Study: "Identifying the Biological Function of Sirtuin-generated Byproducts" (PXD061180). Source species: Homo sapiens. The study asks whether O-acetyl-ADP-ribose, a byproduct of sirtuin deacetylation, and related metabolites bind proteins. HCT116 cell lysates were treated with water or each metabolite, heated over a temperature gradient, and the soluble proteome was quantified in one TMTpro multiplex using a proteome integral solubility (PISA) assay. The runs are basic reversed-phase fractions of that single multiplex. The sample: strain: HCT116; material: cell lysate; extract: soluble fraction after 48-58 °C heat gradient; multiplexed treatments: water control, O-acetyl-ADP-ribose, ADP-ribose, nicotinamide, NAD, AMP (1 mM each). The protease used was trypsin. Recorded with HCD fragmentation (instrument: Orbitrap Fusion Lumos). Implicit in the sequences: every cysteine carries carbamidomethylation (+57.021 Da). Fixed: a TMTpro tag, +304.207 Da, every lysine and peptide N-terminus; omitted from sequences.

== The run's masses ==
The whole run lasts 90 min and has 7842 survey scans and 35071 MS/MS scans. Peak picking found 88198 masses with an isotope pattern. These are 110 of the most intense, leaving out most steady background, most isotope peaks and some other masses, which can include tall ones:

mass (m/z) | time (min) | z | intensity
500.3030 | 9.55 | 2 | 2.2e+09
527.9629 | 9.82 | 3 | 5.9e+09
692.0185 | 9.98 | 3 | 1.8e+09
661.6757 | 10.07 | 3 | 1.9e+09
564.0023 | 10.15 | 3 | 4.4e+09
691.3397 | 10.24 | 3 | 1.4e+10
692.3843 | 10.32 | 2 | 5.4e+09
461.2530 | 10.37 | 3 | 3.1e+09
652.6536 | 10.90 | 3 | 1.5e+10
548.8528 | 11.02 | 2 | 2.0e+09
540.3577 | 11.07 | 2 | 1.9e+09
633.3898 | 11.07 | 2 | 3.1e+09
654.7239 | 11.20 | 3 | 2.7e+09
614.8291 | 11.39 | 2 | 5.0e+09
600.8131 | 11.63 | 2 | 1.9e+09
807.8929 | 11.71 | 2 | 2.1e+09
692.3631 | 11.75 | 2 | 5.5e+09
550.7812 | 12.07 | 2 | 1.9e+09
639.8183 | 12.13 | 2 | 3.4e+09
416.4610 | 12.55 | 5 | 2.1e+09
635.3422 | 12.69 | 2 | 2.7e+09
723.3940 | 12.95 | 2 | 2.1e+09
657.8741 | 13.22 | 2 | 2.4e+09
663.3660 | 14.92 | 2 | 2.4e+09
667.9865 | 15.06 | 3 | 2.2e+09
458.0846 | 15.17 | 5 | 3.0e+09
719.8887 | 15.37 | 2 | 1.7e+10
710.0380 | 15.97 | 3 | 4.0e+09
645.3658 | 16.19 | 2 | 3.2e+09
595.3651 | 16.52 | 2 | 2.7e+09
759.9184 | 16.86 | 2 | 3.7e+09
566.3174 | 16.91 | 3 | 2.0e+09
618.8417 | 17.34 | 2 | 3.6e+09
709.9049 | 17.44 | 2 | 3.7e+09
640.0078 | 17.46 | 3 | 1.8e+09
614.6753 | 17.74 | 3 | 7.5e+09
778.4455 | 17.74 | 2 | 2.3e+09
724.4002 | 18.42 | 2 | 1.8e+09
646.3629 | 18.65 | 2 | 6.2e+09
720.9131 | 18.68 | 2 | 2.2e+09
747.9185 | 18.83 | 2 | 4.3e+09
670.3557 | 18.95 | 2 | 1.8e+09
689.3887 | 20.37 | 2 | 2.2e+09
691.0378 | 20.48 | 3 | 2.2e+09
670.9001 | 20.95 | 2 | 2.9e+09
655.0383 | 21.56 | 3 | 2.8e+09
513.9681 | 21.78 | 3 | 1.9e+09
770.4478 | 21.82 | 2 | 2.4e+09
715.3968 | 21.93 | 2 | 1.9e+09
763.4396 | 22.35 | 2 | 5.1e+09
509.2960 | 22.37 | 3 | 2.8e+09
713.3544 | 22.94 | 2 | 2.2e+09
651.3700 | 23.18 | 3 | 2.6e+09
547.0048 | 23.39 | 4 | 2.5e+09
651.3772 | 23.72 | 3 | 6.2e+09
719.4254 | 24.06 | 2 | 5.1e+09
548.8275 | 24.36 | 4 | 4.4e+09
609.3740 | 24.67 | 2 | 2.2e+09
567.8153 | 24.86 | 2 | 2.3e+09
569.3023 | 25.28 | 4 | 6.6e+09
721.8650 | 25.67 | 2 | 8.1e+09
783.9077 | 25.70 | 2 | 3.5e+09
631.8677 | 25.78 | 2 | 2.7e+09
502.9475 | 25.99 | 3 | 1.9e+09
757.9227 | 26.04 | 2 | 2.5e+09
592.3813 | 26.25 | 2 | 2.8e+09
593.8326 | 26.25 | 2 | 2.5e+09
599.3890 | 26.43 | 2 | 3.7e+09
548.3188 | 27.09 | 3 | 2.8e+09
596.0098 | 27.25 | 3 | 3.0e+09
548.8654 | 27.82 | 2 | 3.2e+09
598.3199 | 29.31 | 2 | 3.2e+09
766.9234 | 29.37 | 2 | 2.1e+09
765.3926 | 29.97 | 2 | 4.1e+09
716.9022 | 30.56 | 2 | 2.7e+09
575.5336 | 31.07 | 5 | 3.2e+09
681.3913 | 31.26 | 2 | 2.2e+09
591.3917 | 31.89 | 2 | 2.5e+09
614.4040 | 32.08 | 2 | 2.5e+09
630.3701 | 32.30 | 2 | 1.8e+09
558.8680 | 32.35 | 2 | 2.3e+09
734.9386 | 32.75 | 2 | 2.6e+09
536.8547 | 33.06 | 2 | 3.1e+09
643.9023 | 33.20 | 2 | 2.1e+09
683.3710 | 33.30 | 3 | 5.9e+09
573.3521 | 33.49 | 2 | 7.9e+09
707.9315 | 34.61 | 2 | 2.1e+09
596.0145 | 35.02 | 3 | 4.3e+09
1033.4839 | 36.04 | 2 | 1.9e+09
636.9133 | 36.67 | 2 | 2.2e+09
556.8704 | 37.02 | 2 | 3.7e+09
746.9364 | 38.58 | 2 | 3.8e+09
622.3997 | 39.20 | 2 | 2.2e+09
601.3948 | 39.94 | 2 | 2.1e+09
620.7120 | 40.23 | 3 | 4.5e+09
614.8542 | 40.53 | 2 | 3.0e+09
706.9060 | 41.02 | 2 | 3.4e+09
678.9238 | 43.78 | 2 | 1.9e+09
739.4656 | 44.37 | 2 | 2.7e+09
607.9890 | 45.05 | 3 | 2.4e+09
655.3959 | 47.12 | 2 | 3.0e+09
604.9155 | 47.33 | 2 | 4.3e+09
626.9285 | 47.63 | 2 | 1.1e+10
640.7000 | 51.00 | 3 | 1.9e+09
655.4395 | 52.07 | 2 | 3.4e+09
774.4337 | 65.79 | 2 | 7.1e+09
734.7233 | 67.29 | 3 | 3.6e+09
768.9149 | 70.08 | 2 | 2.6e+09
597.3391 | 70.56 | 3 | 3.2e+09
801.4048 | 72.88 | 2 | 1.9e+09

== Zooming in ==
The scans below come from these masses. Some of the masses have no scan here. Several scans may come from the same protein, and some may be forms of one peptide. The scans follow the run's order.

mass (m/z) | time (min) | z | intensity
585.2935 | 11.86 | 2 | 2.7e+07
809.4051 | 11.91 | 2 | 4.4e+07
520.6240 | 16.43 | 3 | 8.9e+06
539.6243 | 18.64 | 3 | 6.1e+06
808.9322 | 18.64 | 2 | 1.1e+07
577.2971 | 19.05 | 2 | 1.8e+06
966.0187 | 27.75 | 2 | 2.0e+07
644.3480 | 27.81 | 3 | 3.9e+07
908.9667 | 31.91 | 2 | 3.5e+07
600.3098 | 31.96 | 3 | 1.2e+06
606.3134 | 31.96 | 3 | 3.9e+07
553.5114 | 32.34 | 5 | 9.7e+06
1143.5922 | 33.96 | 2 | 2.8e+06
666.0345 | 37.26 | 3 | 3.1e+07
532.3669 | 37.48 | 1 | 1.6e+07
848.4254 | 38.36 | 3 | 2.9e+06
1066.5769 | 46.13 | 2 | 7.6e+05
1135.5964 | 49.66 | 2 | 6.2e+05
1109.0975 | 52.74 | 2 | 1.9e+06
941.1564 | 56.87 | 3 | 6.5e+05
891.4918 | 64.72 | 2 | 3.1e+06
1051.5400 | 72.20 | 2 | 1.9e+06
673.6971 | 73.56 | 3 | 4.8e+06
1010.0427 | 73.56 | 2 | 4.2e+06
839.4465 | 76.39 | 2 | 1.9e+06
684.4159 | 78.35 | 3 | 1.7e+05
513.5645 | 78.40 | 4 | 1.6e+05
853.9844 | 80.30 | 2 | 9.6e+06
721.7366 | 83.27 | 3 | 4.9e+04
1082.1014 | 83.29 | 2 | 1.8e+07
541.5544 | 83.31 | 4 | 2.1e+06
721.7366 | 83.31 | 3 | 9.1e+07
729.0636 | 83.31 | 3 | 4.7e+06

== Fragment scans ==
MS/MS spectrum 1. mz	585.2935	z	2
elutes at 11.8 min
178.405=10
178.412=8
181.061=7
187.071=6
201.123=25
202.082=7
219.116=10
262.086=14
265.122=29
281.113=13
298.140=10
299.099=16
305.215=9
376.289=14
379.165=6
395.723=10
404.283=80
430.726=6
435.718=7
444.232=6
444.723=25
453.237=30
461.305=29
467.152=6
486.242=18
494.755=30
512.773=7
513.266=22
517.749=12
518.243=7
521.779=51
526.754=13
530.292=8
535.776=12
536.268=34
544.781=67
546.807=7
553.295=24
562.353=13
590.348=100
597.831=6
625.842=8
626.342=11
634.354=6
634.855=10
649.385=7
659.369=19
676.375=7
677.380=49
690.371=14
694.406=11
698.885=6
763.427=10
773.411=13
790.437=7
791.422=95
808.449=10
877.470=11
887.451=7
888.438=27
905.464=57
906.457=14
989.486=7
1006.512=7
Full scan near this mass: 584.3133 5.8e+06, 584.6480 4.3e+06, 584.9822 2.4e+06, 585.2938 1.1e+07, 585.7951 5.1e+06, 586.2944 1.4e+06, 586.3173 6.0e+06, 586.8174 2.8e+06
Interpreted peaks: 265.122 y2 +M(ox)V | 379.165 y3 +N | 404.283 b1 +V | 461.305 b2 +G | 590.348 b3 +E | 677.380 b4 +S | 791.422 b5 +N | 905.464 b6 +N | 201.123 y2-CH4SO | 659.369 b4-H2O | 773.411 b5-H2O | 887.451 b6-H2O | 888.438 b6-NH3 | 376.289 a1 | 562.353 a3 | 649.385 a4 | 763.427 a5 | 877.470 a6 | 553.295 precursor-CH4SO^2 | 187.071 GE internal | 202.082 SN internal | 262.086 NM(ox) internal | 305.215 tag ion
Peptide: VGESNNM(ox)V (almost certain, 99%)
From: Vesicle transport protein GOT1B (GOLT1B, Q9Y3E0)

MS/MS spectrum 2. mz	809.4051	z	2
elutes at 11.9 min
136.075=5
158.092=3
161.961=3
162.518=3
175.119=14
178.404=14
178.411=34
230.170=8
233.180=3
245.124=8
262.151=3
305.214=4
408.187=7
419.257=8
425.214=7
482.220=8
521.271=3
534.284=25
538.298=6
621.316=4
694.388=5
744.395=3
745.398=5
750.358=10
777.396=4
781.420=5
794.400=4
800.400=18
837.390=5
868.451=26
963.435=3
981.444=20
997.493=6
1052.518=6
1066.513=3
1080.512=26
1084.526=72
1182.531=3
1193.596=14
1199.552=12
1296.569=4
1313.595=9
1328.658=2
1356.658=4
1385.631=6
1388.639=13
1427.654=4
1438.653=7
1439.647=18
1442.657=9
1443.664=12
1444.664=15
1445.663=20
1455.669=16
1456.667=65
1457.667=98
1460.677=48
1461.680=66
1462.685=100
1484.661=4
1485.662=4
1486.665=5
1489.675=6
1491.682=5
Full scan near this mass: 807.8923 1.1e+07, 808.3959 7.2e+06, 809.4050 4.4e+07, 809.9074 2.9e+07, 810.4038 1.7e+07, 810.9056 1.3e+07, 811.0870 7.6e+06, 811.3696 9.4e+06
Interpreted peaks: 175.119 y1 +R | 262.151 y2 +S | 425.214 y3 +Y | 538.298 y4 +L | 694.388 y6 +GV | 781.420 y7 +S | 868.451 y8 +S | 997.493 y9 +E | 1084.526 y10 +S | 1199.552 y11 +D | 419.257 b1 +N | 534.284 b2 +D | 621.316 b3 +S | 750.358 b4 +E | 837.390 b5 +S | 981.444 b7 +SG | 1080.512 b8 +V | 1193.596 b9 +L | 1356.658 b10 +Y | 158.092 y1-NH3 | 245.124 y2-NH3 | 408.187 y3-NH3 | 521.271 y4-NH3 | 1066.513 y10-H2O | 1182.531 y11-NH3 | 963.435 b7-H2O | 1052.518 a8 | 1328.658 a10 | 800.400 precursor-H2O^2 | 136.075 Y immonium | 305.214 tag ion
Peptide: NDSESSGVLYSR (almost certain, 99%)
From: Cytokine receptor-like factor 3 (CRLF3, Q8IUI8)

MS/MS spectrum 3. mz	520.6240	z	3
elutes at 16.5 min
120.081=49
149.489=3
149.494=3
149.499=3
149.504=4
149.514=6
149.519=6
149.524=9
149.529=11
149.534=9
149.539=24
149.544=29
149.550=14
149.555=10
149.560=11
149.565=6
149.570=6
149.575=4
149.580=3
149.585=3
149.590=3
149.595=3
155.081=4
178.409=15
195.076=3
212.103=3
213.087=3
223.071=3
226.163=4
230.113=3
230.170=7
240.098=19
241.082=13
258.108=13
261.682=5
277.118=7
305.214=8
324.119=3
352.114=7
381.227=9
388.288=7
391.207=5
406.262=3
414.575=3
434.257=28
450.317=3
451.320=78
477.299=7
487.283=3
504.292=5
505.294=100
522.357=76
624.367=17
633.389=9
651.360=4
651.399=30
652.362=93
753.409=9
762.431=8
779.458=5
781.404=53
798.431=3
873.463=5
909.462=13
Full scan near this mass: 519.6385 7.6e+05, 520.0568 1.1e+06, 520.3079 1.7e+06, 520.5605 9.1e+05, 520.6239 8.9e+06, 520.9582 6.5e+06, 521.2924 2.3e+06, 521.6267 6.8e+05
Interpreted peaks: 451.320 y1 +K | 226.163 y1^2 | 522.357 y2 +A | 261.682 y2^2 | 651.399 y3 +E | 779.458 y4 +Q | 434.257 b1 +E | 505.294 b2 +A | 652.362 b3 +F | 781.404 b4 +E | 909.462 b5 +Q | 633.389 y3-H2O | 762.431 y4-NH3 | 381.227 y4-H2O^2 | 487.283 b2-H2O | 406.262 a1 | 477.299 a2 | 624.367 a3 | 753.409 a4 | 230.113 EQ-CO internal | 240.098 EQ-H2O internal | 258.108 EQ internal | 277.118 FE internal | 120.081 F immonium | 305.214 tag ion
Peptide: EAFEQEAK (almost certain, 99%)
From: Acidic mammalian chitinase (CHIA, Q9BZP6)

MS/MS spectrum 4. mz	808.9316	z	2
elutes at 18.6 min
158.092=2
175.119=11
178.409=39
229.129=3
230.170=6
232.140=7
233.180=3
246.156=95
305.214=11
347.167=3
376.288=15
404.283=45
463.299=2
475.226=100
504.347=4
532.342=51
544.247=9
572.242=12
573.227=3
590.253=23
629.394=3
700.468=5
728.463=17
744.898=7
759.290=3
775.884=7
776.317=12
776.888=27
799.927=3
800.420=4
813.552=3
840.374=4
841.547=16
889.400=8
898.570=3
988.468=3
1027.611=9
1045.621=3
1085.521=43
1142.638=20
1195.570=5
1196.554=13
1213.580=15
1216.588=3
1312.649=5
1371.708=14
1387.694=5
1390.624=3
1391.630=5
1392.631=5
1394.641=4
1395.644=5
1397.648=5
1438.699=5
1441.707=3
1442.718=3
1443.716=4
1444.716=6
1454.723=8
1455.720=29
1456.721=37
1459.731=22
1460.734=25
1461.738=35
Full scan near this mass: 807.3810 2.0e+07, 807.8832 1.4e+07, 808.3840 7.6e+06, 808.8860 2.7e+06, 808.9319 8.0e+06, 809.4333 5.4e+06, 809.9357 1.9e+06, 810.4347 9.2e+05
Interpreted peaks: 175.119 y1 +R | 246.156 y2 +A | 475.226 y5 +GGD | 590.253 y6 +N(deam) | 776.317 y8 +GE | 889.400 y9 +I | 988.468 y10 +V | 1085.521 y11 +P | 1213.580 y12 +Q | 404.283 b1 +V | 532.342 b2 +Q | 629.394 b3 +P | 728.463 b4 +V | 841.547 b5 +I | 898.570 b6 +G | 1027.611 b7 +E | 1142.638 b8 +N(deam) | 1371.708 b11 +GGD | 158.092 y1-NH3 | 229.129 y2-NH3 | 572.242 y6-H2O | 573.227 y6-NH3 | 759.290 y8-NH3 | 1195.570 y12-H2O | 1196.554 y12-NH3 | 376.288 a1 | 504.347 a2 | 700.468 a4 | 813.552 a5 | 799.927 precursor-H2O^2 | 800.420 precursor-NH3^2 | 305.214 tag ion
Peptide: VQPVIGEN(deam)GGDAR (almost certain, 99%)
From: Oxysterol-binding protein 1 (OSBP, P22059)

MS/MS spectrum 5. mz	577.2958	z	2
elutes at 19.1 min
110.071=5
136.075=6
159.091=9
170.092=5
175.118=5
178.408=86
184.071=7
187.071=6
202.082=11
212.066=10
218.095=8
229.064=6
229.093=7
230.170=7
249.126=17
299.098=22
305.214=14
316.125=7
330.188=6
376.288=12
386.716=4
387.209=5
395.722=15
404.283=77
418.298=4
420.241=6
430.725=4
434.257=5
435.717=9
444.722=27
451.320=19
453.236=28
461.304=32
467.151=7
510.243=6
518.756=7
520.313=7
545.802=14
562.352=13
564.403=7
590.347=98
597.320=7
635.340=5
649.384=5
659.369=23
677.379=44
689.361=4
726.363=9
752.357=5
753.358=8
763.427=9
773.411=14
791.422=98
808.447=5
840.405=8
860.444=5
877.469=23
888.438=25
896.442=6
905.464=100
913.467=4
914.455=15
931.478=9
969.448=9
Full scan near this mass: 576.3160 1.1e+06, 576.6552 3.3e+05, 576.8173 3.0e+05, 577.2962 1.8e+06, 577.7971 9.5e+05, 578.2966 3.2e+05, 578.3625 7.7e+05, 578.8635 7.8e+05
Compared with scan 1, the neutral mass is about 16.00 Da lighter. Shared peaks include that scan's b1, b2, b3, b4, b5 and b6. Shifted by that mass: scan 1's y2 to 249.126.
Interpreted peaks: 249.126 y2 +MV | 404.283 b1 +V | 461.304 b2 +G | 590.347 b3 +E | 677.379 b4 +S | 791.422 b5 +N | 905.464 b6 +N | 659.369 b4-H2O | 773.411 b5-H2O | 888.438 b6-NH3 | 376.288 a1 | 562.352 a3 | 649.384 a4 | 763.427 a5 | 877.469 a6 | 184.071 SN-H2O internal | 187.071 GE internal | 202.082 SN internal | 229.093 NN internal | 316.125 SNN internal | 305.214 tag ion
Peptide: VGESNNMV (almost certain, 99%)
From: Vesicle transport protein GOT1B (GOLT1B, Q9Y3E0)

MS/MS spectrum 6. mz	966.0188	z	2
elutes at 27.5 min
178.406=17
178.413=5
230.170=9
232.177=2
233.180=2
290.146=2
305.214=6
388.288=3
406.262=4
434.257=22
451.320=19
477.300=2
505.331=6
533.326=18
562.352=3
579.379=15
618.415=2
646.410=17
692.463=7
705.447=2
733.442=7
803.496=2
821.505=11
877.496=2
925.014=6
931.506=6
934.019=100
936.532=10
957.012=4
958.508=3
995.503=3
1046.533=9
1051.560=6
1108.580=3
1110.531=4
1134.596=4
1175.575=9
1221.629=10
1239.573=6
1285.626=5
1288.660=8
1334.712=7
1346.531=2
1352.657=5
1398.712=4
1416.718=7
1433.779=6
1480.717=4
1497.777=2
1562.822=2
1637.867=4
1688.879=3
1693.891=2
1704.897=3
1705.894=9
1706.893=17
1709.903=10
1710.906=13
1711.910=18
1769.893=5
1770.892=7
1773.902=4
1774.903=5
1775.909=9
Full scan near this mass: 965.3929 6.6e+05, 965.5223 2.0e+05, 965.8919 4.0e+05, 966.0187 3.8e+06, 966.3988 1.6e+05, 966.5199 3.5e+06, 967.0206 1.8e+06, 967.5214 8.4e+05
Interpreted peaks: 451.320 y1 +K | 579.379 y2 +Q | 692.463 y3 +I | 821.505 y4 +E | 936.532 y5 +D | 1051.560 y6 +D | 1285.626 y8 +SM(ox) | 1398.712 y9 +L | 1497.777 y10 +V | 434.257 b1 +E | 533.326 b2 +V | 646.410 b3 +L | 733.442 b4 +S | 995.503 b6 +M(ox)D | 1110.531 b7 +D | 1239.573 b8 +E | 1352.657 b9 +I | 1480.717 b10 +Q | 562.352 y2-NH3 | 803.496 y4-H2O | 1134.596 y7-CH4SO | 1221.629 y8-CH4SO | 1334.712 y9-CH4SO | 1433.779 y10-CH4SO | 931.506 b6-CH4SO | 1046.533 b7-CH4SO | 1175.575 b8-CH4SO | 1288.660 b9-CH4SO | 1416.718 b10-CH4SO | 406.262 a1 | 505.331 a2 | 618.415 a3 | 705.447 a4 | 934.019 precursor-CH4SO^2 | 957.012 precursor-H2O^2 | 305.214 tag ion
Peptide: EVLSM(ox)DDEIQK (almost certain, 99%)
From: Glutamine--fructose-6-phosphate aminotransferase [isomerizing] 1 (GFPT1, Q06210)

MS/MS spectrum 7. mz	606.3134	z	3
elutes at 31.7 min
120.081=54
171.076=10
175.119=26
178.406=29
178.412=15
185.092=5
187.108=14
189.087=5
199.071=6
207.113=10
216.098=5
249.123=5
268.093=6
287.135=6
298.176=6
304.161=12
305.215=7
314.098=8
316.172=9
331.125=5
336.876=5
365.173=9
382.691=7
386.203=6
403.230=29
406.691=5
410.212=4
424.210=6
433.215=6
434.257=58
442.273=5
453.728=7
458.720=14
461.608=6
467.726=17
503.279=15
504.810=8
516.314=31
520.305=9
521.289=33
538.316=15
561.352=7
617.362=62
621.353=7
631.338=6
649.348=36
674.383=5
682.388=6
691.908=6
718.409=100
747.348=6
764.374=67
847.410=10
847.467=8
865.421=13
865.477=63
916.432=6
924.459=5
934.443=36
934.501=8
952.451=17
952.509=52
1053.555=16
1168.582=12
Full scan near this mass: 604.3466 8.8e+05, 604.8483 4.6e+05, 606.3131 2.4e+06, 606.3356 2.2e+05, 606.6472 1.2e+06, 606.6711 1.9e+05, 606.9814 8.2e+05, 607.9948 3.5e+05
Interpreted peaks: 175.119 y1 +R | 304.161 y2 +E | 403.230 y3 +V | 516.314 y4 +L | 617.362 y5 +T | 718.409 y6 +T | 865.477 y7 +F | 952.509 y8 +S | 1053.555 y9 +T | 1168.582 y10 +D | 434.257 b1 +E | 521.289 b2 +S | 649.348 b3 +Q | 764.374 b4 +D | 865.421 b5 +T | 952.451 b6 +S | 287.135 y2-NH3 | 386.203 y3-NH3 | 847.467 y7-H2O | 934.501 y8-H2O | 503.279 b2-H2O | 631.338 b3-H2O | 747.348 b4-NH3 | 847.410 b5-H2O | 934.443 b6-H2O | 621.353 a3 | 924.459 a6 | 171.076 TS-H2O internal | 189.087 TS internal | 216.098 SQ internal | 249.123 FT internal | 331.125 SQD internal | 120.081 F immonium | 305.215 tag ion
Peptide: ESQDTSFTTLVER (almost certain, 99%)
From: Glutamine--fructose-6-phosphate aminotransferase [isomerizing] 1 (GFPT1, Q06210)

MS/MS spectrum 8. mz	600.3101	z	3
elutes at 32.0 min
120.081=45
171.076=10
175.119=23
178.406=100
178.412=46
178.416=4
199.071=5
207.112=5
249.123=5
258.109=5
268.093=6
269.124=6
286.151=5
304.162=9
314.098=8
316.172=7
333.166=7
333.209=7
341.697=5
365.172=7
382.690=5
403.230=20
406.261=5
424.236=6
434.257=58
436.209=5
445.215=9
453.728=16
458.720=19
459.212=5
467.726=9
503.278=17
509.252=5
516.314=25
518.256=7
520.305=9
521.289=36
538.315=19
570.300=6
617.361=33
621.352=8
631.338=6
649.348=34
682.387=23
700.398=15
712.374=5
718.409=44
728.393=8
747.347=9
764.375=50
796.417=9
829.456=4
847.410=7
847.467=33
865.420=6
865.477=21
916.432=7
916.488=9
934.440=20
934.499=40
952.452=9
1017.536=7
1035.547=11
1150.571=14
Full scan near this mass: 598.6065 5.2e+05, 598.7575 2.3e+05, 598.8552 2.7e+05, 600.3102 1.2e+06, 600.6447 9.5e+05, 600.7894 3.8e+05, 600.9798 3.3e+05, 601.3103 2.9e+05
Compared with scan 7, the neutral mass is about 18.01 Da lighter. Shared peaks include that scan's b5, y1, y2, y3, y4, y5, y6 and y7. Moved by the same mass: scan 7's b6 to 934.440, y8 to 934.499, y9 to 1035.547, y10 to 1150.571.
Interpreted peaks: 175.119 y1 +R | 304.162 y2 +E | 403.230 y3 +V | 516.314 y4 +L | 617.361 y5 +T | 718.409 y6 +T | 865.477 y7 +F | 934.499 y8 +S(-h2o) | 1035.547 y9 +T | 1150.571 y10 +D | 434.257 b1 +E | 521.289 b2 +S | 649.348 b3 +Q | 764.375 b4 +D | 865.420 b5 +T | 934.440 b6 +S(-h2o) | 286.151 y2-H2O | 700.398 y6-H2O | 847.467 y7-H2O | 424.236 y7-H2O^2 | 916.488 y8-H2O | 1017.536 y9-H2O | 503.278 b2-H2O | 631.338 b3-H2O | 747.347 b4-NH3 | 847.410 b5-H2O | 916.432 b6-H2O | 406.261 a1 | 621.352 a3 | 171.076 TS(-h2o) internal | 249.123 FT internal | 120.081 F immonium
Peptide: ESQDTS(-h2o)FTTLVER (about even, 55%) / ESQDTSFT(-h2o)TLVER (less likely, 35%)
The fragments leave the site open.
From: Glutamine--fructose-6-phosphate aminotransferase [isomerizing] 1 (GFPT1, Q06210)

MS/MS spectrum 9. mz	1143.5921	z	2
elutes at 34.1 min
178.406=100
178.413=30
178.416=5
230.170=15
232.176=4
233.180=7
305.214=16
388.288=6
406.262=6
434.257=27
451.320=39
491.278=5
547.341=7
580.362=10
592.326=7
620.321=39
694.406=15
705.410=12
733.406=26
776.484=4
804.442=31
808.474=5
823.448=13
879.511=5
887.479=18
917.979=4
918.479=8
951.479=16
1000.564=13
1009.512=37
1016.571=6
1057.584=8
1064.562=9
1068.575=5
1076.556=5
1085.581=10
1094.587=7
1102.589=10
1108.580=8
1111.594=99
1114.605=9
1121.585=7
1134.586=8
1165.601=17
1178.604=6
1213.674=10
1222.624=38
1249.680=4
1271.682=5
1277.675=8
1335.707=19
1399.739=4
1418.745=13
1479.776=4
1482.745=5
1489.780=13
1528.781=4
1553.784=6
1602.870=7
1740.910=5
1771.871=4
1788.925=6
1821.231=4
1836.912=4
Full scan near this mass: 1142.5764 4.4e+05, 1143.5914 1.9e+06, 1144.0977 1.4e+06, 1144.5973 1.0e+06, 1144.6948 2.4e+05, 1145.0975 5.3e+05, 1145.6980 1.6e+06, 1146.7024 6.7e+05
Interpreted peaks: 451.320 y1 +K | 580.362 y2 +E | 694.406 y3 +N | 823.448 y4 +E | 1009.512 y6 +GE | 1108.580 y7 +V | 1165.601 y8 +G | 1222.624 y9 +G | 1335.707 y10 +L | 1482.745 y11 +M(ox) | 1553.784 y12 +A | 434.257 b1 +E | 491.278 b2 +G | 620.321 b3 +E | 733.406 b4 +I | 804.442 b5 +A | 951.479 b6 +M(ox) | 1064.562 b7 +L | 1121.585 b8 +G | 1178.604 b9 +G | 1277.675 b10 +V | 1418.745 y11-CH4SO | 1489.780 y12-CH4SO | 1602.870 y13-CH4SO | 1788.925 y15-CH4SO | 887.479 b6-CH4SO | 1000.564 b7-CH4SO | 1057.584 b8-CH4SO | 1114.605 b9-CH4SO | 1213.674 b10-CH4SO | 1399.739 b12-CH4SO | 1528.781 b13-CH4SO | 1771.871 b15-CH4SO | 406.262 a1 | 592.326 a3 | 705.410 a4 | 1249.680 a10 | 1111.594 precursor-CH4SO^2 | 1134.586 precursor-H2O^2 | 305.214 tag ion
Peptide: EGEIAM(ox)LGGVGEENEK (almost certain, 99%)
From: Cytokine receptor-like factor 3 (CRLF3, Q8IUI8)

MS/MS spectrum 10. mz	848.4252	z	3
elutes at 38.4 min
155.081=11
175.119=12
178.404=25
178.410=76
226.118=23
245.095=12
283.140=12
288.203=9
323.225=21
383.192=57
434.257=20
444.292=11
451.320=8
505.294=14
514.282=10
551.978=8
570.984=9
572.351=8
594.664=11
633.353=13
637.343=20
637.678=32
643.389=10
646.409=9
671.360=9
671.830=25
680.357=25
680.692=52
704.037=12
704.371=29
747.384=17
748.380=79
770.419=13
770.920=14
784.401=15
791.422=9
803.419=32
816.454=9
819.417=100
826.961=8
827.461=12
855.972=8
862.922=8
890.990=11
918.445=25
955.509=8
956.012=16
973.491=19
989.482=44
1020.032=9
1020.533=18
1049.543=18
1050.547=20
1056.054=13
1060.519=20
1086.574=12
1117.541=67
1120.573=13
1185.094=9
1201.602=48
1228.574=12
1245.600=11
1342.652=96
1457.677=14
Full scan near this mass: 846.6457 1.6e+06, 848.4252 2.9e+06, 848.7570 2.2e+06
Interpreted peaks: 175.119 y1 +R | 288.203 y2 +L | 444.292 y4 +GV | 572.351 y5 +Q | 643.389 y6 +A | 803.419 y7 +C | 918.445 y8 +D | 989.482 y9 +A | 1060.519 y10 +A | 1117.541 y11 +G | 1245.600 y12 +Q | 1342.652 y13 +P | 671.830 y13^2 | 1457.677 y14 +D | 862.922 y17^2 +PGL | 434.257 b1 +E | 505.294 b2 +A | 633.353 b3 +Q | 748.380 b4 +D | 819.417 b5 +A | 973.491 b7 +PG | 1086.574 b8 +L | 1201.602 b9 +D | 1228.574 y12-NH3 | 791.422 a5 | 155.081 PG internal | 226.118 PQ internal | 283.140 PQG internal | 383.192 PGLD internal
Peptide: EAQDAPGLDPQGAADCAQGVLR (almost certain, 99%)
From: Homeobox protein cut-like 1 (CUX1, P39880)

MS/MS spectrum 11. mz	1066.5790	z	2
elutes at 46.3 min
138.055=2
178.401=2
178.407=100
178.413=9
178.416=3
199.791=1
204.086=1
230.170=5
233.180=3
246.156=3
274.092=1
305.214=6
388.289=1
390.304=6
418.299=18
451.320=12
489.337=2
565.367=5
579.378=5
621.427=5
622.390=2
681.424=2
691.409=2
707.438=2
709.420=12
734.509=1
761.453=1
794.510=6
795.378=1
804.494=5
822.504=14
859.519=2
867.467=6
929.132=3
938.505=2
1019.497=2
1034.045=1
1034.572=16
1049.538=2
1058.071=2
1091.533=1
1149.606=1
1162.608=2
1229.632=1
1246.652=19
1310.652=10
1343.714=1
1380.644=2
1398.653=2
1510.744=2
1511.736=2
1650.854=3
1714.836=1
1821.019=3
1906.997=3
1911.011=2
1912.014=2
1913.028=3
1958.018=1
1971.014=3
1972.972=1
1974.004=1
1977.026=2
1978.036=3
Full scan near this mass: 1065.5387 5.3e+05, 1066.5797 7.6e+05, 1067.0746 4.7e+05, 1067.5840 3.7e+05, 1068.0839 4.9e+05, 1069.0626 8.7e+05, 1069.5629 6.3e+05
Interpreted peaks: 451.320 y1 +K | 579.378 y2 +Q | 707.438 y3 +Q | 867.467 y4 +C | 938.505 y5 +A | 1310.652 y8 +PM(ox)Q | 418.299 b1 +I | 565.367 b2 +F | 622.390 b3 +G | 709.420 b4 +S | 822.504 b5 +I | 1049.538 y6-NH3 | 1149.606 y7-CH4SO | 1246.652 y8-CH4SO | 1650.854 y12-CH4SO | 691.409 b4-H2O | 804.494 b5-H2O | 390.304 a1 | 681.424 a4 | 794.510 a5 | 1034.572 precursor-CH4SO^2 | 1058.071 precursor-NH3^2 | 305.214 tag ion
Peptide: IFGSIPM(ox)QACQQK (almost certain, 99%)
From: Zinc finger CCHC domain-containing protein 8 (ZCCHC8, Q6NZY4)

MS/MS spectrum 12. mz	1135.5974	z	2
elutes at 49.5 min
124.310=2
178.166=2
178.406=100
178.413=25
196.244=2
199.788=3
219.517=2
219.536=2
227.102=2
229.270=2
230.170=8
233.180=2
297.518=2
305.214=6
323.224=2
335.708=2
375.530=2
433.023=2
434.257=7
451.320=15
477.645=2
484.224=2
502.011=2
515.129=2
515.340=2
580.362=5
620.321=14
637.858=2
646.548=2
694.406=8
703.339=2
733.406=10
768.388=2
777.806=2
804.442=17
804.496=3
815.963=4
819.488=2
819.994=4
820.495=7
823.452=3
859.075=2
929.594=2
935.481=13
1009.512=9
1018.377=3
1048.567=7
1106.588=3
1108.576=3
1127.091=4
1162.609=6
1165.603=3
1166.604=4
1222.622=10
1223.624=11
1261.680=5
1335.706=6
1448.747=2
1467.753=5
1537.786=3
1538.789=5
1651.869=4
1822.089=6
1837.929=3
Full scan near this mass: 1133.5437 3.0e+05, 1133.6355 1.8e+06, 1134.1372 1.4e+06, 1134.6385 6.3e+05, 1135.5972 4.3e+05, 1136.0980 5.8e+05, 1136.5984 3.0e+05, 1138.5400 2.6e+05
Relative to scan 9, the neutral mass is about 15.99 Da lighter. Shared peaks include scan 9's y2, y3, y4, y6, y7, y8, y9 and y10. Shifted by that mass: that scan's b6 to 935.481, b7 to 1048.567, b9 to 1162.609, b10 to 1261.680, y12 to 1537.786.
Interpreted peaks: 451.320 y1 +K | 580.362 y2 +E | 694.406 y3 +N | 823.452 y4 +E | 1009.512 y6 +GE | 1108.576 y7 +V | 1165.603 y8 +G | 1222.622 y9 +G | 1335.706 y10 +L | 1537.786 y12 +AM | 434.257 b1 +E | 620.321 b3 +GE | 733.406 b4 +I | 804.442 b5 +A | 935.481 b6 +M | 1048.567 b7 +L | 1162.609 b9 +GG | 1261.680 b10 +V | 1448.747 y11-H2O | 1127.091 precursor-NH3^2 | 305.214 tag ion | 1166.604 y8 iso1 | 1223.624 y9 iso1
Peptide: EGEIAMLGGVGEENEK (almost certain, 99%)
From: Cytokine receptor-like factor 3 (CRLF3, Q8IUI8)

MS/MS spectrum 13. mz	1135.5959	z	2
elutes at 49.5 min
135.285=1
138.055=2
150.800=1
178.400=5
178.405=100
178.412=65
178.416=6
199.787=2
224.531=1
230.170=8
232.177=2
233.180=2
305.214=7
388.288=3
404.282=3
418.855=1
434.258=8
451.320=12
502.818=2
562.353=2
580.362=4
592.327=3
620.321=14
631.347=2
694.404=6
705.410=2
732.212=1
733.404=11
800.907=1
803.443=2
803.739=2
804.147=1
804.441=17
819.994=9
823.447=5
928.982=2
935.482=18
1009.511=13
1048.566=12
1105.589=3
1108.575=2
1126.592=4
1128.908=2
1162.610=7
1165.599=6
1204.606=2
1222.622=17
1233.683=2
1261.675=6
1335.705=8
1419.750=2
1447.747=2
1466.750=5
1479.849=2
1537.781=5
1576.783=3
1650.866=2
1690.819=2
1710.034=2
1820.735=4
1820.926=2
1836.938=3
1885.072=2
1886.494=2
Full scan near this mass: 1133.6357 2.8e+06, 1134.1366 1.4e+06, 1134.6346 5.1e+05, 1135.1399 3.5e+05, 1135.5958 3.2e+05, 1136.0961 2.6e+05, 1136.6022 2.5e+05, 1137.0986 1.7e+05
Same precursor as scan 12 and at about the same time. Shared peaks include that scan's y3, y4, y6, y7, y8, y9, y10 and y12.
Interpreted peaks: 451.320 y1 +K | 580.362 y2 +E | 694.404 y3 +N | 823.447 y4 +E | 1009.511 y6 +GE | 1108.575 y7 +V | 1165.599 y8 +G | 1222.622 y9 +G | 1335.705 y10 +L | 1466.750 y11 +M | 1537.781 y12 +A | 1650.866 y13 +I | 1836.938 y15 +GE | 434.258 b1 +E | 620.321 b3 +GE | 733.404 b4 +I | 804.441 b5 +A | 935.482 b6 +M | 1048.566 b7 +L | 1105.589 b8 +G | 1162.610 b9 +G | 1261.675 b10 +V | 1447.747 b12 +GE | 1576.783 b13 +E | 1690.819 b14 +N | 562.353 y2-H2O | 1204.606 y9-H2O | 592.327 a3 | 705.410 a4 | 1233.683 a10 | 1419.750 a12 | 1126.592 precursor-H2O^2 | 305.214 tag ion
Peptide: EGEIAMLGGVGEENEK (almost certain, 99%)
From: Cytokine receptor-like factor 3 (CRLF3, Q8IUI8)

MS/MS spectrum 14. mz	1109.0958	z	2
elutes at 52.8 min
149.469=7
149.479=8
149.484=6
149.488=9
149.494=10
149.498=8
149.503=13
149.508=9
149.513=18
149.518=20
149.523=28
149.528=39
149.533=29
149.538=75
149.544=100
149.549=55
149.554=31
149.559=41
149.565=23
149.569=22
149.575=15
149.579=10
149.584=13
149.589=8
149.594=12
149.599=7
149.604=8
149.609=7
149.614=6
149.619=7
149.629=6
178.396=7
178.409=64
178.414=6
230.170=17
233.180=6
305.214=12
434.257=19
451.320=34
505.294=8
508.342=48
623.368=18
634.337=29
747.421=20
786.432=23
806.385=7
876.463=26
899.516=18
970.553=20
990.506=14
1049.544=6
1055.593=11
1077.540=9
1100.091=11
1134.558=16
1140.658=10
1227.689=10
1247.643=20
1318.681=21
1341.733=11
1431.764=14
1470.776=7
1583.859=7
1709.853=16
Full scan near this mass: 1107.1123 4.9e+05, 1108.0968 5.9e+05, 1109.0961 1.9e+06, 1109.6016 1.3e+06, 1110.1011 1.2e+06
Interpreted peaks: 451.320 y1 +K | 508.342 y2 +G | 623.368 y3 +D | 786.432 y4 +Y | 899.516 y5 +L | 970.553 y6 +A | 1140.658 y8 +GL | 1227.689 y9 +S | 1341.733 y10 +N | 1470.776 y11 +E | 1583.859 y12 +L | 434.257 b1 +E | 505.294 b2 +A | 634.337 b3 +E | 747.421 b4 +L | 876.463 b5 +E | 990.506 b6 +N | 1077.540 b7 +S | 1134.558 b8 +G | 1247.643 b9 +L | 1318.681 b10 +A | 1431.764 b11 +L | 1709.853 b13 +YD | 1049.544 a7 | 1100.091 precursor-H2O^2 | 305.214 tag ion
Peptide: EAELENSGLALYDGK (almost certain, 99%)
From: Zinc finger CCHC domain-containing protein 8 (ZCCHC8, Q6NZY4)

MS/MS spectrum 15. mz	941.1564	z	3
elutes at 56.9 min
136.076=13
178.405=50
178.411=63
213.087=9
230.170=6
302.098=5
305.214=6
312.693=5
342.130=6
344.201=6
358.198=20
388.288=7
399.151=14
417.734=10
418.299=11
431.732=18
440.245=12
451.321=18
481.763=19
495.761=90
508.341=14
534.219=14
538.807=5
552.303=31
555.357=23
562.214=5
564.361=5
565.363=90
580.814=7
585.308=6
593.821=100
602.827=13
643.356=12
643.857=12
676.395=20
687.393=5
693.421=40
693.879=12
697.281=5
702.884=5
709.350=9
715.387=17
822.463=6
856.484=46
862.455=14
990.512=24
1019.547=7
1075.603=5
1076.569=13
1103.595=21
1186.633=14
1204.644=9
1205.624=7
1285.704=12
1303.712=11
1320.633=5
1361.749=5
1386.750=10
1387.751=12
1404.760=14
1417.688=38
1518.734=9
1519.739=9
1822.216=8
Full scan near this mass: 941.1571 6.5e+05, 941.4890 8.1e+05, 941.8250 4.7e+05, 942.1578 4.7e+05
Interpreted peaks: 451.321 y1 +K | 508.341 y2 +G | 565.363 y3 +G | 693.421 y4 +Q | 856.484 y5 +Y | 1019.547 y6 +Y | 1076.569 y7 +G | 1320.633 y9 +DE | 1417.688 y10 +P | 709.350 y10^2 | 1518.734 y11 +T | 418.299 b1 +L | 555.357 b2 +H | 715.387 b3 +C | 358.198 b3^2 | 862.455 b4 +F | 431.732 b4^2 | 990.512 b5 +Q | 495.761 b5^2 | 1103.595 b6 +L | 552.303 b6^2 | 1204.644 b7 +T | 602.827 b7^2 | 1303.712 b8 +V | 1404.760 b9 +T | 702.884 b9^2 | 676.395 y4-NH3 | 1186.633 b7-H2O | 593.821 b7-H2O^2 | 1285.704 b8-H2O | 643.356 b8-H2O^2 | 1386.750 b9-H2O | 693.879 b9-H2O^2 | 687.393 a3 | 1075.603 a6 | 213.087 PD internal | 302.098 DEG internal | 342.130 PDE internal | 399.151 PDEG internal | 562.214 PDEGY internal | 136.076 Y immonium | 305.214 tag ion | 643.857 b8-H2O^2 iso1 | 1387.751 b9-H2O iso1 | 1519.739 y11 iso1
Peptide: LHCFQLTVTPDEGYYQGGK (almost certain, 99%)
From: NEDD8-conjugating enzyme UBE2F (UBE2F, Q969M7)

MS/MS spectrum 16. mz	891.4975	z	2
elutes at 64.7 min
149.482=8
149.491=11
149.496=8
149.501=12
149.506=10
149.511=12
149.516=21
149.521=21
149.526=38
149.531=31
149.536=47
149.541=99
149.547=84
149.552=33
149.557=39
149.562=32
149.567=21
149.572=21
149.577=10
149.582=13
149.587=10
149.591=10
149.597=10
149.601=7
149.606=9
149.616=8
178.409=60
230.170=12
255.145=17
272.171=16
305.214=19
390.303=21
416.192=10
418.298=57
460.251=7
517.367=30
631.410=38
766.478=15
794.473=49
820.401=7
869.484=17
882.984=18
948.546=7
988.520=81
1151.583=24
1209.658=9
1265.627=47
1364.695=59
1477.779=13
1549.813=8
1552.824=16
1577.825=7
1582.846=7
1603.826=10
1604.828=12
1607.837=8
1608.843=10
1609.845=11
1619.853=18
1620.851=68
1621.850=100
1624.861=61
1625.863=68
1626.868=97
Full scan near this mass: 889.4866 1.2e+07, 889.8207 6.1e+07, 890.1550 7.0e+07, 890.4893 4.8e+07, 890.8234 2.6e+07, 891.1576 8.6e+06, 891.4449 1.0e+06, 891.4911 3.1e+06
Interpreted peaks: 272.171 y2 +PR | 460.251 y4 +ST | 988.520 y9 | 1151.583 y10 +Y | 1265.627 y11 +N | 1364.695 y12 +V | 418.298 b1 +L | 517.367 b2 +V | 631.410 b3 +N | 794.473 b4 +Y | 948.546 b6 +PG | 1209.658 b8 +FN | 255.145 y2-NH3 | 390.303 a1 | 766.478 a4 | 882.984 precursor-NH3^2 | 416.192 PGFN internal | 305.214 tag ion
Peptide: LVNYPGFNISTPR (almost certain, 99%)
From: Zinc finger CCHC domain-containing protein 8 (ZCCHC8, Q6NZY4)

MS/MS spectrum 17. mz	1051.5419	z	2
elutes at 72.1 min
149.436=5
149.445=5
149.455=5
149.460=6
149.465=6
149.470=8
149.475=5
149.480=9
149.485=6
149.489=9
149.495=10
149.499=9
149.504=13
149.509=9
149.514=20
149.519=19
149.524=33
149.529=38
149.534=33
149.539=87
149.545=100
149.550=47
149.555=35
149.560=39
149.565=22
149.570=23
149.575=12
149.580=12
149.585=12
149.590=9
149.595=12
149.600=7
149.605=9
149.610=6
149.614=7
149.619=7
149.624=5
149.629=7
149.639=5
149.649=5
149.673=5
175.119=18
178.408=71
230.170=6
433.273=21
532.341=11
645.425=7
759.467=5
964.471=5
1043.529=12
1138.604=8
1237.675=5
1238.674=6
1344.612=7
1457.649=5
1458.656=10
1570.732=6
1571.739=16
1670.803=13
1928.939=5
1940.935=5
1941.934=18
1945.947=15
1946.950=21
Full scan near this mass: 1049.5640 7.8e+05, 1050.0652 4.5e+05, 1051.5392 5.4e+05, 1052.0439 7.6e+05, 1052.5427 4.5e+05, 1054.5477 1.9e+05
Interpreted peaks: 175.119 y1 +R | 964.471 y8 | 1457.649 y12 | 1570.732 y13 +L | 433.273 b1 +Q | 532.341 b2 +V | 645.425 b3 +L | 759.467 b4 +N | 1138.604 b7 +SYE | 1237.675 b8 +V | 1238.674 b8 iso1
Peptide: QVLNSYEVLGEEFDR (highly likely, 90%)
From: HAUS augmin-like complex subunit 4 (HAUS4, Q9H6D7)

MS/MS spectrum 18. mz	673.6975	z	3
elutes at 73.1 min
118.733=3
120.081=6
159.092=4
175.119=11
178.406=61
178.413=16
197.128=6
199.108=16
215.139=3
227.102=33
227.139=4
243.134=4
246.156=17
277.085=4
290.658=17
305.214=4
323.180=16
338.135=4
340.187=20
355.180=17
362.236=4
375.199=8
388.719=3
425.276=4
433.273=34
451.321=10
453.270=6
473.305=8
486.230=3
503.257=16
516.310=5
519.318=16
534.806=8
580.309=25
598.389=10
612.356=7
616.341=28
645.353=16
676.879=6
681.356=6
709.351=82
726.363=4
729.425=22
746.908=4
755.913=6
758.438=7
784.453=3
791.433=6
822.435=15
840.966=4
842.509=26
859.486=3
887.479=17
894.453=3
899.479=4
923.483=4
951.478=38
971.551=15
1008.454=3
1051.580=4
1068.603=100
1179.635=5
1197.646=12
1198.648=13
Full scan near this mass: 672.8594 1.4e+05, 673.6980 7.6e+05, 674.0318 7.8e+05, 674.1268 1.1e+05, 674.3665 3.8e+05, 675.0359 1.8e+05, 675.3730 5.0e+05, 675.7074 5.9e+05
Interpreted peaks: 175.119 y1 +R | 246.156 y2 +A | 375.199 y3 +E | 503.257 y4 +Q | 616.341 y5 +L | 729.425 y6 +L | 842.509 y7 +L | 971.551 y8 +E | 1068.603 y9 +P | 534.806 y9^2 | 1197.646 y10 +E | 362.236 b1 +G | 433.273 b2 +A | 580.309 b3 +M(ox) | 709.351 b4 +E | 822.435 b5 +L | 951.478 b6 +E | 486.230 y4-NH3 | 1051.580 y9-NH3 | 1179.635 y10-H2O | 516.310 b3-CH4SO | 645.353 b4-CH4SO | 758.438 b5-CH4SO | 887.479 b6-CH4SO | 681.356 a4 | 923.483 a6 | 199.108 EP-CO internal | 215.139 EL-CO internal | 227.102 EP internal | 243.134 EL internal | 277.085 M(ox)E internal | 340.187 LEP internal | 453.270 PELL internal | 305.214 tag ion | 1198.648 y10 iso1
Peptide: GAM(ox)ELEPELLLQEAR (almost certain, 99%)
From: Cytokine receptor-like factor 3 (CRLF3, Q8IUI8)

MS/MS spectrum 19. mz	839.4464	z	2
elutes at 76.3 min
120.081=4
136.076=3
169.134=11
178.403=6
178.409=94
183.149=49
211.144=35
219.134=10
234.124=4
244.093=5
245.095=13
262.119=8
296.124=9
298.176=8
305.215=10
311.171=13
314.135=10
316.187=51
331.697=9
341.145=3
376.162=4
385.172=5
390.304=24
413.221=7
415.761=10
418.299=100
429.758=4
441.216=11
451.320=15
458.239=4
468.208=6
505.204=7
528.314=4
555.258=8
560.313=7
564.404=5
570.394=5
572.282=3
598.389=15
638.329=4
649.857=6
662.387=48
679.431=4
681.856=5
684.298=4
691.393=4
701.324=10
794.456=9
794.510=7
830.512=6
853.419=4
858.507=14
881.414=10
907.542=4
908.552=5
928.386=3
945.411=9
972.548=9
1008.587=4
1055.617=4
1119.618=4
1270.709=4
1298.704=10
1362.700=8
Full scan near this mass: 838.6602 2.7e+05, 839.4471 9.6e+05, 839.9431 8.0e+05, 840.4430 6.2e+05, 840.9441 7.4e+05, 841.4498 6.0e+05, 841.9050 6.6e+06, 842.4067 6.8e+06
Interpreted peaks: 219.134 y2 +LS | 316.187 y3 +P | 418.299 b1 +I | 662.387 b3 +PM(ox) | 858.507 b5 +PV | 972.548 b6 +N | 1119.618 b7 +F | 1362.700 b9 +NE | 298.176 y3-H2O | 598.389 b3-CH4SO | 794.510 b5-CH4SO | 908.552 b6-CH4SO | 1055.617 b7-CH4SO | 1298.704 b9-CH4SO | 390.304 a1 | 830.512 a5 | 311.171 PVN internal | 341.145 NEP internal | 376.162 NFN internal | 441.216 PM(ox)PV internal | 458.239 PVNF internal | 505.204 NFNE internal | 555.258 PM(ox)PVN internal | 572.282 PVNFN internal | 701.324 PVNFNE internal | 120.081 F immonium | 305.215 tag ion
Peptide: IPM(ox)PVNFNEPLS (almost certain, 98%)
From: Oxysterol-binding protein 1 (OSBP, P22059) (or a close relative)

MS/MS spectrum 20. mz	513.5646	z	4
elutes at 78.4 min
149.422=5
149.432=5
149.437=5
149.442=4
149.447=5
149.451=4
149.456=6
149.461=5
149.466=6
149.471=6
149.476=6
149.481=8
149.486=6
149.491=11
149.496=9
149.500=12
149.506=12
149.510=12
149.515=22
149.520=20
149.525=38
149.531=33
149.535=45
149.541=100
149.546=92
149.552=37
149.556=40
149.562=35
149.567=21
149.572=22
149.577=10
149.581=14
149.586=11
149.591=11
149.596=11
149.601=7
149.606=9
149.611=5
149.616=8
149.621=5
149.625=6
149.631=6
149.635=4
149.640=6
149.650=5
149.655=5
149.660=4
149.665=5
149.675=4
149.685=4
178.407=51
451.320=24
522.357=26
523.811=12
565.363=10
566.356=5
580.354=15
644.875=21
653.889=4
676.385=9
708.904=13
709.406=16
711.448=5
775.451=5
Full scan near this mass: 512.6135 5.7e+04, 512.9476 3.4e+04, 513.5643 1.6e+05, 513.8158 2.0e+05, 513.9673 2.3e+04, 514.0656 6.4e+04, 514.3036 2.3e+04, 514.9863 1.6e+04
Interpreted peaks: 451.320 y1 +K | 522.357 y2 +A | 523.811 b6^2 | 580.354 b7^2 +L | 644.875 b8^2 +E | 708.904 b9^2 +Q | 709.406 b9^2 iso1
Peptide: IRLEETLEQLAK (highly likely, 90%)
From: Oxysterol-binding protein 1 (OSBP, P22059)

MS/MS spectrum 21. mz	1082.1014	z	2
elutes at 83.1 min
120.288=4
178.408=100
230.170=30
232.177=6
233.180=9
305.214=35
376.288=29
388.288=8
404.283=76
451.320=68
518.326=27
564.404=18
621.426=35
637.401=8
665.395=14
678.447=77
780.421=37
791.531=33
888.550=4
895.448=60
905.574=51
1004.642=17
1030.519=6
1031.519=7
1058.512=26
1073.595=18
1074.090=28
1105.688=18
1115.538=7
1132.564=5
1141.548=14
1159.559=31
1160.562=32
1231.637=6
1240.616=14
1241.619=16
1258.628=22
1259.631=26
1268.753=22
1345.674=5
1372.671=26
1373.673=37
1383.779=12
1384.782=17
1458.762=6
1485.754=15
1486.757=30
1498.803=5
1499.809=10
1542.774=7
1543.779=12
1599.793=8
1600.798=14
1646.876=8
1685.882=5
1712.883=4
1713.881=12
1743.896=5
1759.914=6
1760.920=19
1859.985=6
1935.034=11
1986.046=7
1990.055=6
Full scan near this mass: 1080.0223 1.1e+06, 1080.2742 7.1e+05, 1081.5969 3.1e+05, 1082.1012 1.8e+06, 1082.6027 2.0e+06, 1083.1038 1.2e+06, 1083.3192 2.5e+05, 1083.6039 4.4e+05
Interpreted peaks: 451.320 y1 +K | 564.404 y2 +L | 621.426 y3 +G | 678.447 y4 +G | 791.531 y5 +L | 905.574 y6 +N | 1004.642 y7 +V | 1105.688 y8 +T | 1268.753 y9 +Y | 1383.779 y10 +D | 1498.803 y11 +D | 1759.914 y13 +NF | 404.283 b1 +V | 518.326 b2 +N | 665.395 b3 +F | 780.421 b4 +D | 895.448 b5 +D | 1058.512 b6 +Y | 1159.559 b7 +T | 1258.628 b8 +V | 1372.671 b9 +N | 1485.754 b10 +L | 1542.774 b11 +G | 1599.793 b12 +G | 1712.883 b13 +L | 888.550 y6-NH3 | 1141.548 b7-H2O | 1240.616 b8-H2O | 376.288 a1 | 637.401 a3 | 1030.519 a6 | 1073.595 precursor-NH3^2 | 305.214 tag ion | 1031.519 a6 iso1 | 1074.090 precursor-NH3^2 iso1 | 1160.562 b7 iso1 | 1241.619 b8-H2O iso1 | 1259.631 b8 iso1 | 1373.673 b9 iso1 | 1384.782 y10 iso1 | 1543.779 b11 iso1 | 1600.798 b12 iso1
Peptide: VNFDDYTVNLGGLK (almost certain, 99%)
From: Glutamine--fructose-6-phosphate aminotransferase [isomerizing] 1 (GFPT1, Q06210)

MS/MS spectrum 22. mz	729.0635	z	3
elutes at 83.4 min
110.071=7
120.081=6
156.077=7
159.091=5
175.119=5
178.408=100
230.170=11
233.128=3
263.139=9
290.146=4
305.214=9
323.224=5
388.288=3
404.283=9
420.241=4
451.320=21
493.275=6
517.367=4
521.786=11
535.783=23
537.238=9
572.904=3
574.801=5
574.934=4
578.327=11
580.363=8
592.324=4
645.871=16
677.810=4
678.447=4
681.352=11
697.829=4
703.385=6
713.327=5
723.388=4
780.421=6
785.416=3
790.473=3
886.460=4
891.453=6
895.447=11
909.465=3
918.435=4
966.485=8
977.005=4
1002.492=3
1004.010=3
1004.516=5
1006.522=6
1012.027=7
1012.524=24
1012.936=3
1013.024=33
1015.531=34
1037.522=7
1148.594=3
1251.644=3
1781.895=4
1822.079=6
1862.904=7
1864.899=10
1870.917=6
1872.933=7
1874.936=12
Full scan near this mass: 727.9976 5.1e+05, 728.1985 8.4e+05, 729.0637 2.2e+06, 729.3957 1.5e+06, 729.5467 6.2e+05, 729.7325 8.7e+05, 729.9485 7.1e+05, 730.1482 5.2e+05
Interpreted peaks: none made
Peptide: no confident match

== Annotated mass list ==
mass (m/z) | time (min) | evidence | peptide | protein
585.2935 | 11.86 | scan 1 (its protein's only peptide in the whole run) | VGESNNM(ox)V | GOLT1B (rests on one peptide)
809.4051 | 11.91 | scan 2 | NDSESSGVLYSR | CRLF3
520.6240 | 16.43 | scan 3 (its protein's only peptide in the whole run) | EAFEQEAK | CHIA (rests on one peptide)
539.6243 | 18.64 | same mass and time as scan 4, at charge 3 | VQPVIGEN(deam)GGDAR | OSBP
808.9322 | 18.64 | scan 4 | VQPVIGEN(deam)GGDAR | OSBP
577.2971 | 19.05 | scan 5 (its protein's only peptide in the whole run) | VGESNNMV | GOLT1B (rests on one peptide)
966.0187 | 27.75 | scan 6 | EVLSM(ox)DDEIQK | GFPT1
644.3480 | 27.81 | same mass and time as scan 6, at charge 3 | EVLSM(ox)DDEIQK | GFPT1
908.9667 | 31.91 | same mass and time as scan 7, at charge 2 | ESQDTSFTTLVER | GFPT1
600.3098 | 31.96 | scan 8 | ESQDTS(-h2o)FTTLVER (site uncertain) | GFPT1
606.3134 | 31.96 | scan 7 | ESQDTSFTTLVER | GFPT1
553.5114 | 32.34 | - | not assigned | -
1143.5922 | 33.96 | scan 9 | EGEIAM(ox)LGGVGEENEK | CRLF3
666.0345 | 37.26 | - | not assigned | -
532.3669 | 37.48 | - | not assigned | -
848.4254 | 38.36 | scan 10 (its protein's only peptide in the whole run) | EAQDAPGLDPQGAADCAQGVLR | CUX1 (rests on one peptide)
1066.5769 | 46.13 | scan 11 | IFGSIPM(ox)QACQQK | ZCCHC8
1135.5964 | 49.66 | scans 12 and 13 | EGEIAMLGGVGEENEK | CRLF3
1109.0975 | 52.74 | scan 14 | EAELENSGLALYDGK | ZCCHC8
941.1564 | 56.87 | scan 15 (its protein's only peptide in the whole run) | LHCFQLTVTPDEGYYQGGK | UBE2F (rests on one peptide)
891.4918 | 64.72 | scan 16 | LVNYPGFNISTPR | ZCCHC8
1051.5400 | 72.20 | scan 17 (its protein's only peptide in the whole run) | QVLNSYEVLGEEFDR | HAUS4 (rests on one peptide)
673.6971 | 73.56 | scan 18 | GAM(ox)ELEPELLLQEAR | CRLF3
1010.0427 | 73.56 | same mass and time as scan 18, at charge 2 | GAM(ox)ELEPELLLQEAR | CRLF3
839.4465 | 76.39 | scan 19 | IPM(ox)PVNFNEPLS | OSBP (or a close relative)
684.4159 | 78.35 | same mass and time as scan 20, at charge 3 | IRLEETLEQLAK | OSBP
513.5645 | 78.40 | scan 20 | IRLEETLEQLAK | OSBP
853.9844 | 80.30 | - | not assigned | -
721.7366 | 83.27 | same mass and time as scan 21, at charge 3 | VNFDDYTVNLGGLK | GFPT1
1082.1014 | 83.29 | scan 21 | VNFDDYTVNLGGLK | GFPT1
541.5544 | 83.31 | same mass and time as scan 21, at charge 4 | VNFDDYTVNLGGLK | GFPT1
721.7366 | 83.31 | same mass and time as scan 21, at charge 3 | VNFDDYTVNLGGLK | GFPT1
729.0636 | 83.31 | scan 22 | not assigned | -

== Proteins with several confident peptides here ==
- Scans 2, 9, 12, 13 and 18: 3 peptides of Cytokine receptor-like factor 3 (CRLF3, Q8IUI8). These scans cover residues 3-17, 112-127 and 296-307 of its 442 residues.
- Scans 4, 19 and 20: 3 peptides of Oxysterol-binding protein 1 (OSBP, P22059). These scans cover residues 302-313, 434-445 and 655-667 of its 807 residues. 1 of the peptides could also come from a close relative.
- Scans 6, 7, 8 and 21: 3 peptides of Glutamine--fructose-6-phosphate aminotransferase [isomerizing] 1 (GFPT1, Q06210). These scans cover residues 164-176, 362-375 and 537-547 of its 699 residues.
- Scans 11, 14 and 16: 3 peptides of Zinc finger CCHC domain-containing protein 8 (ZCCHC8, Q6NZY4). These scans cover residues 325-339, 364-376 and 384-396 of its 707 residues.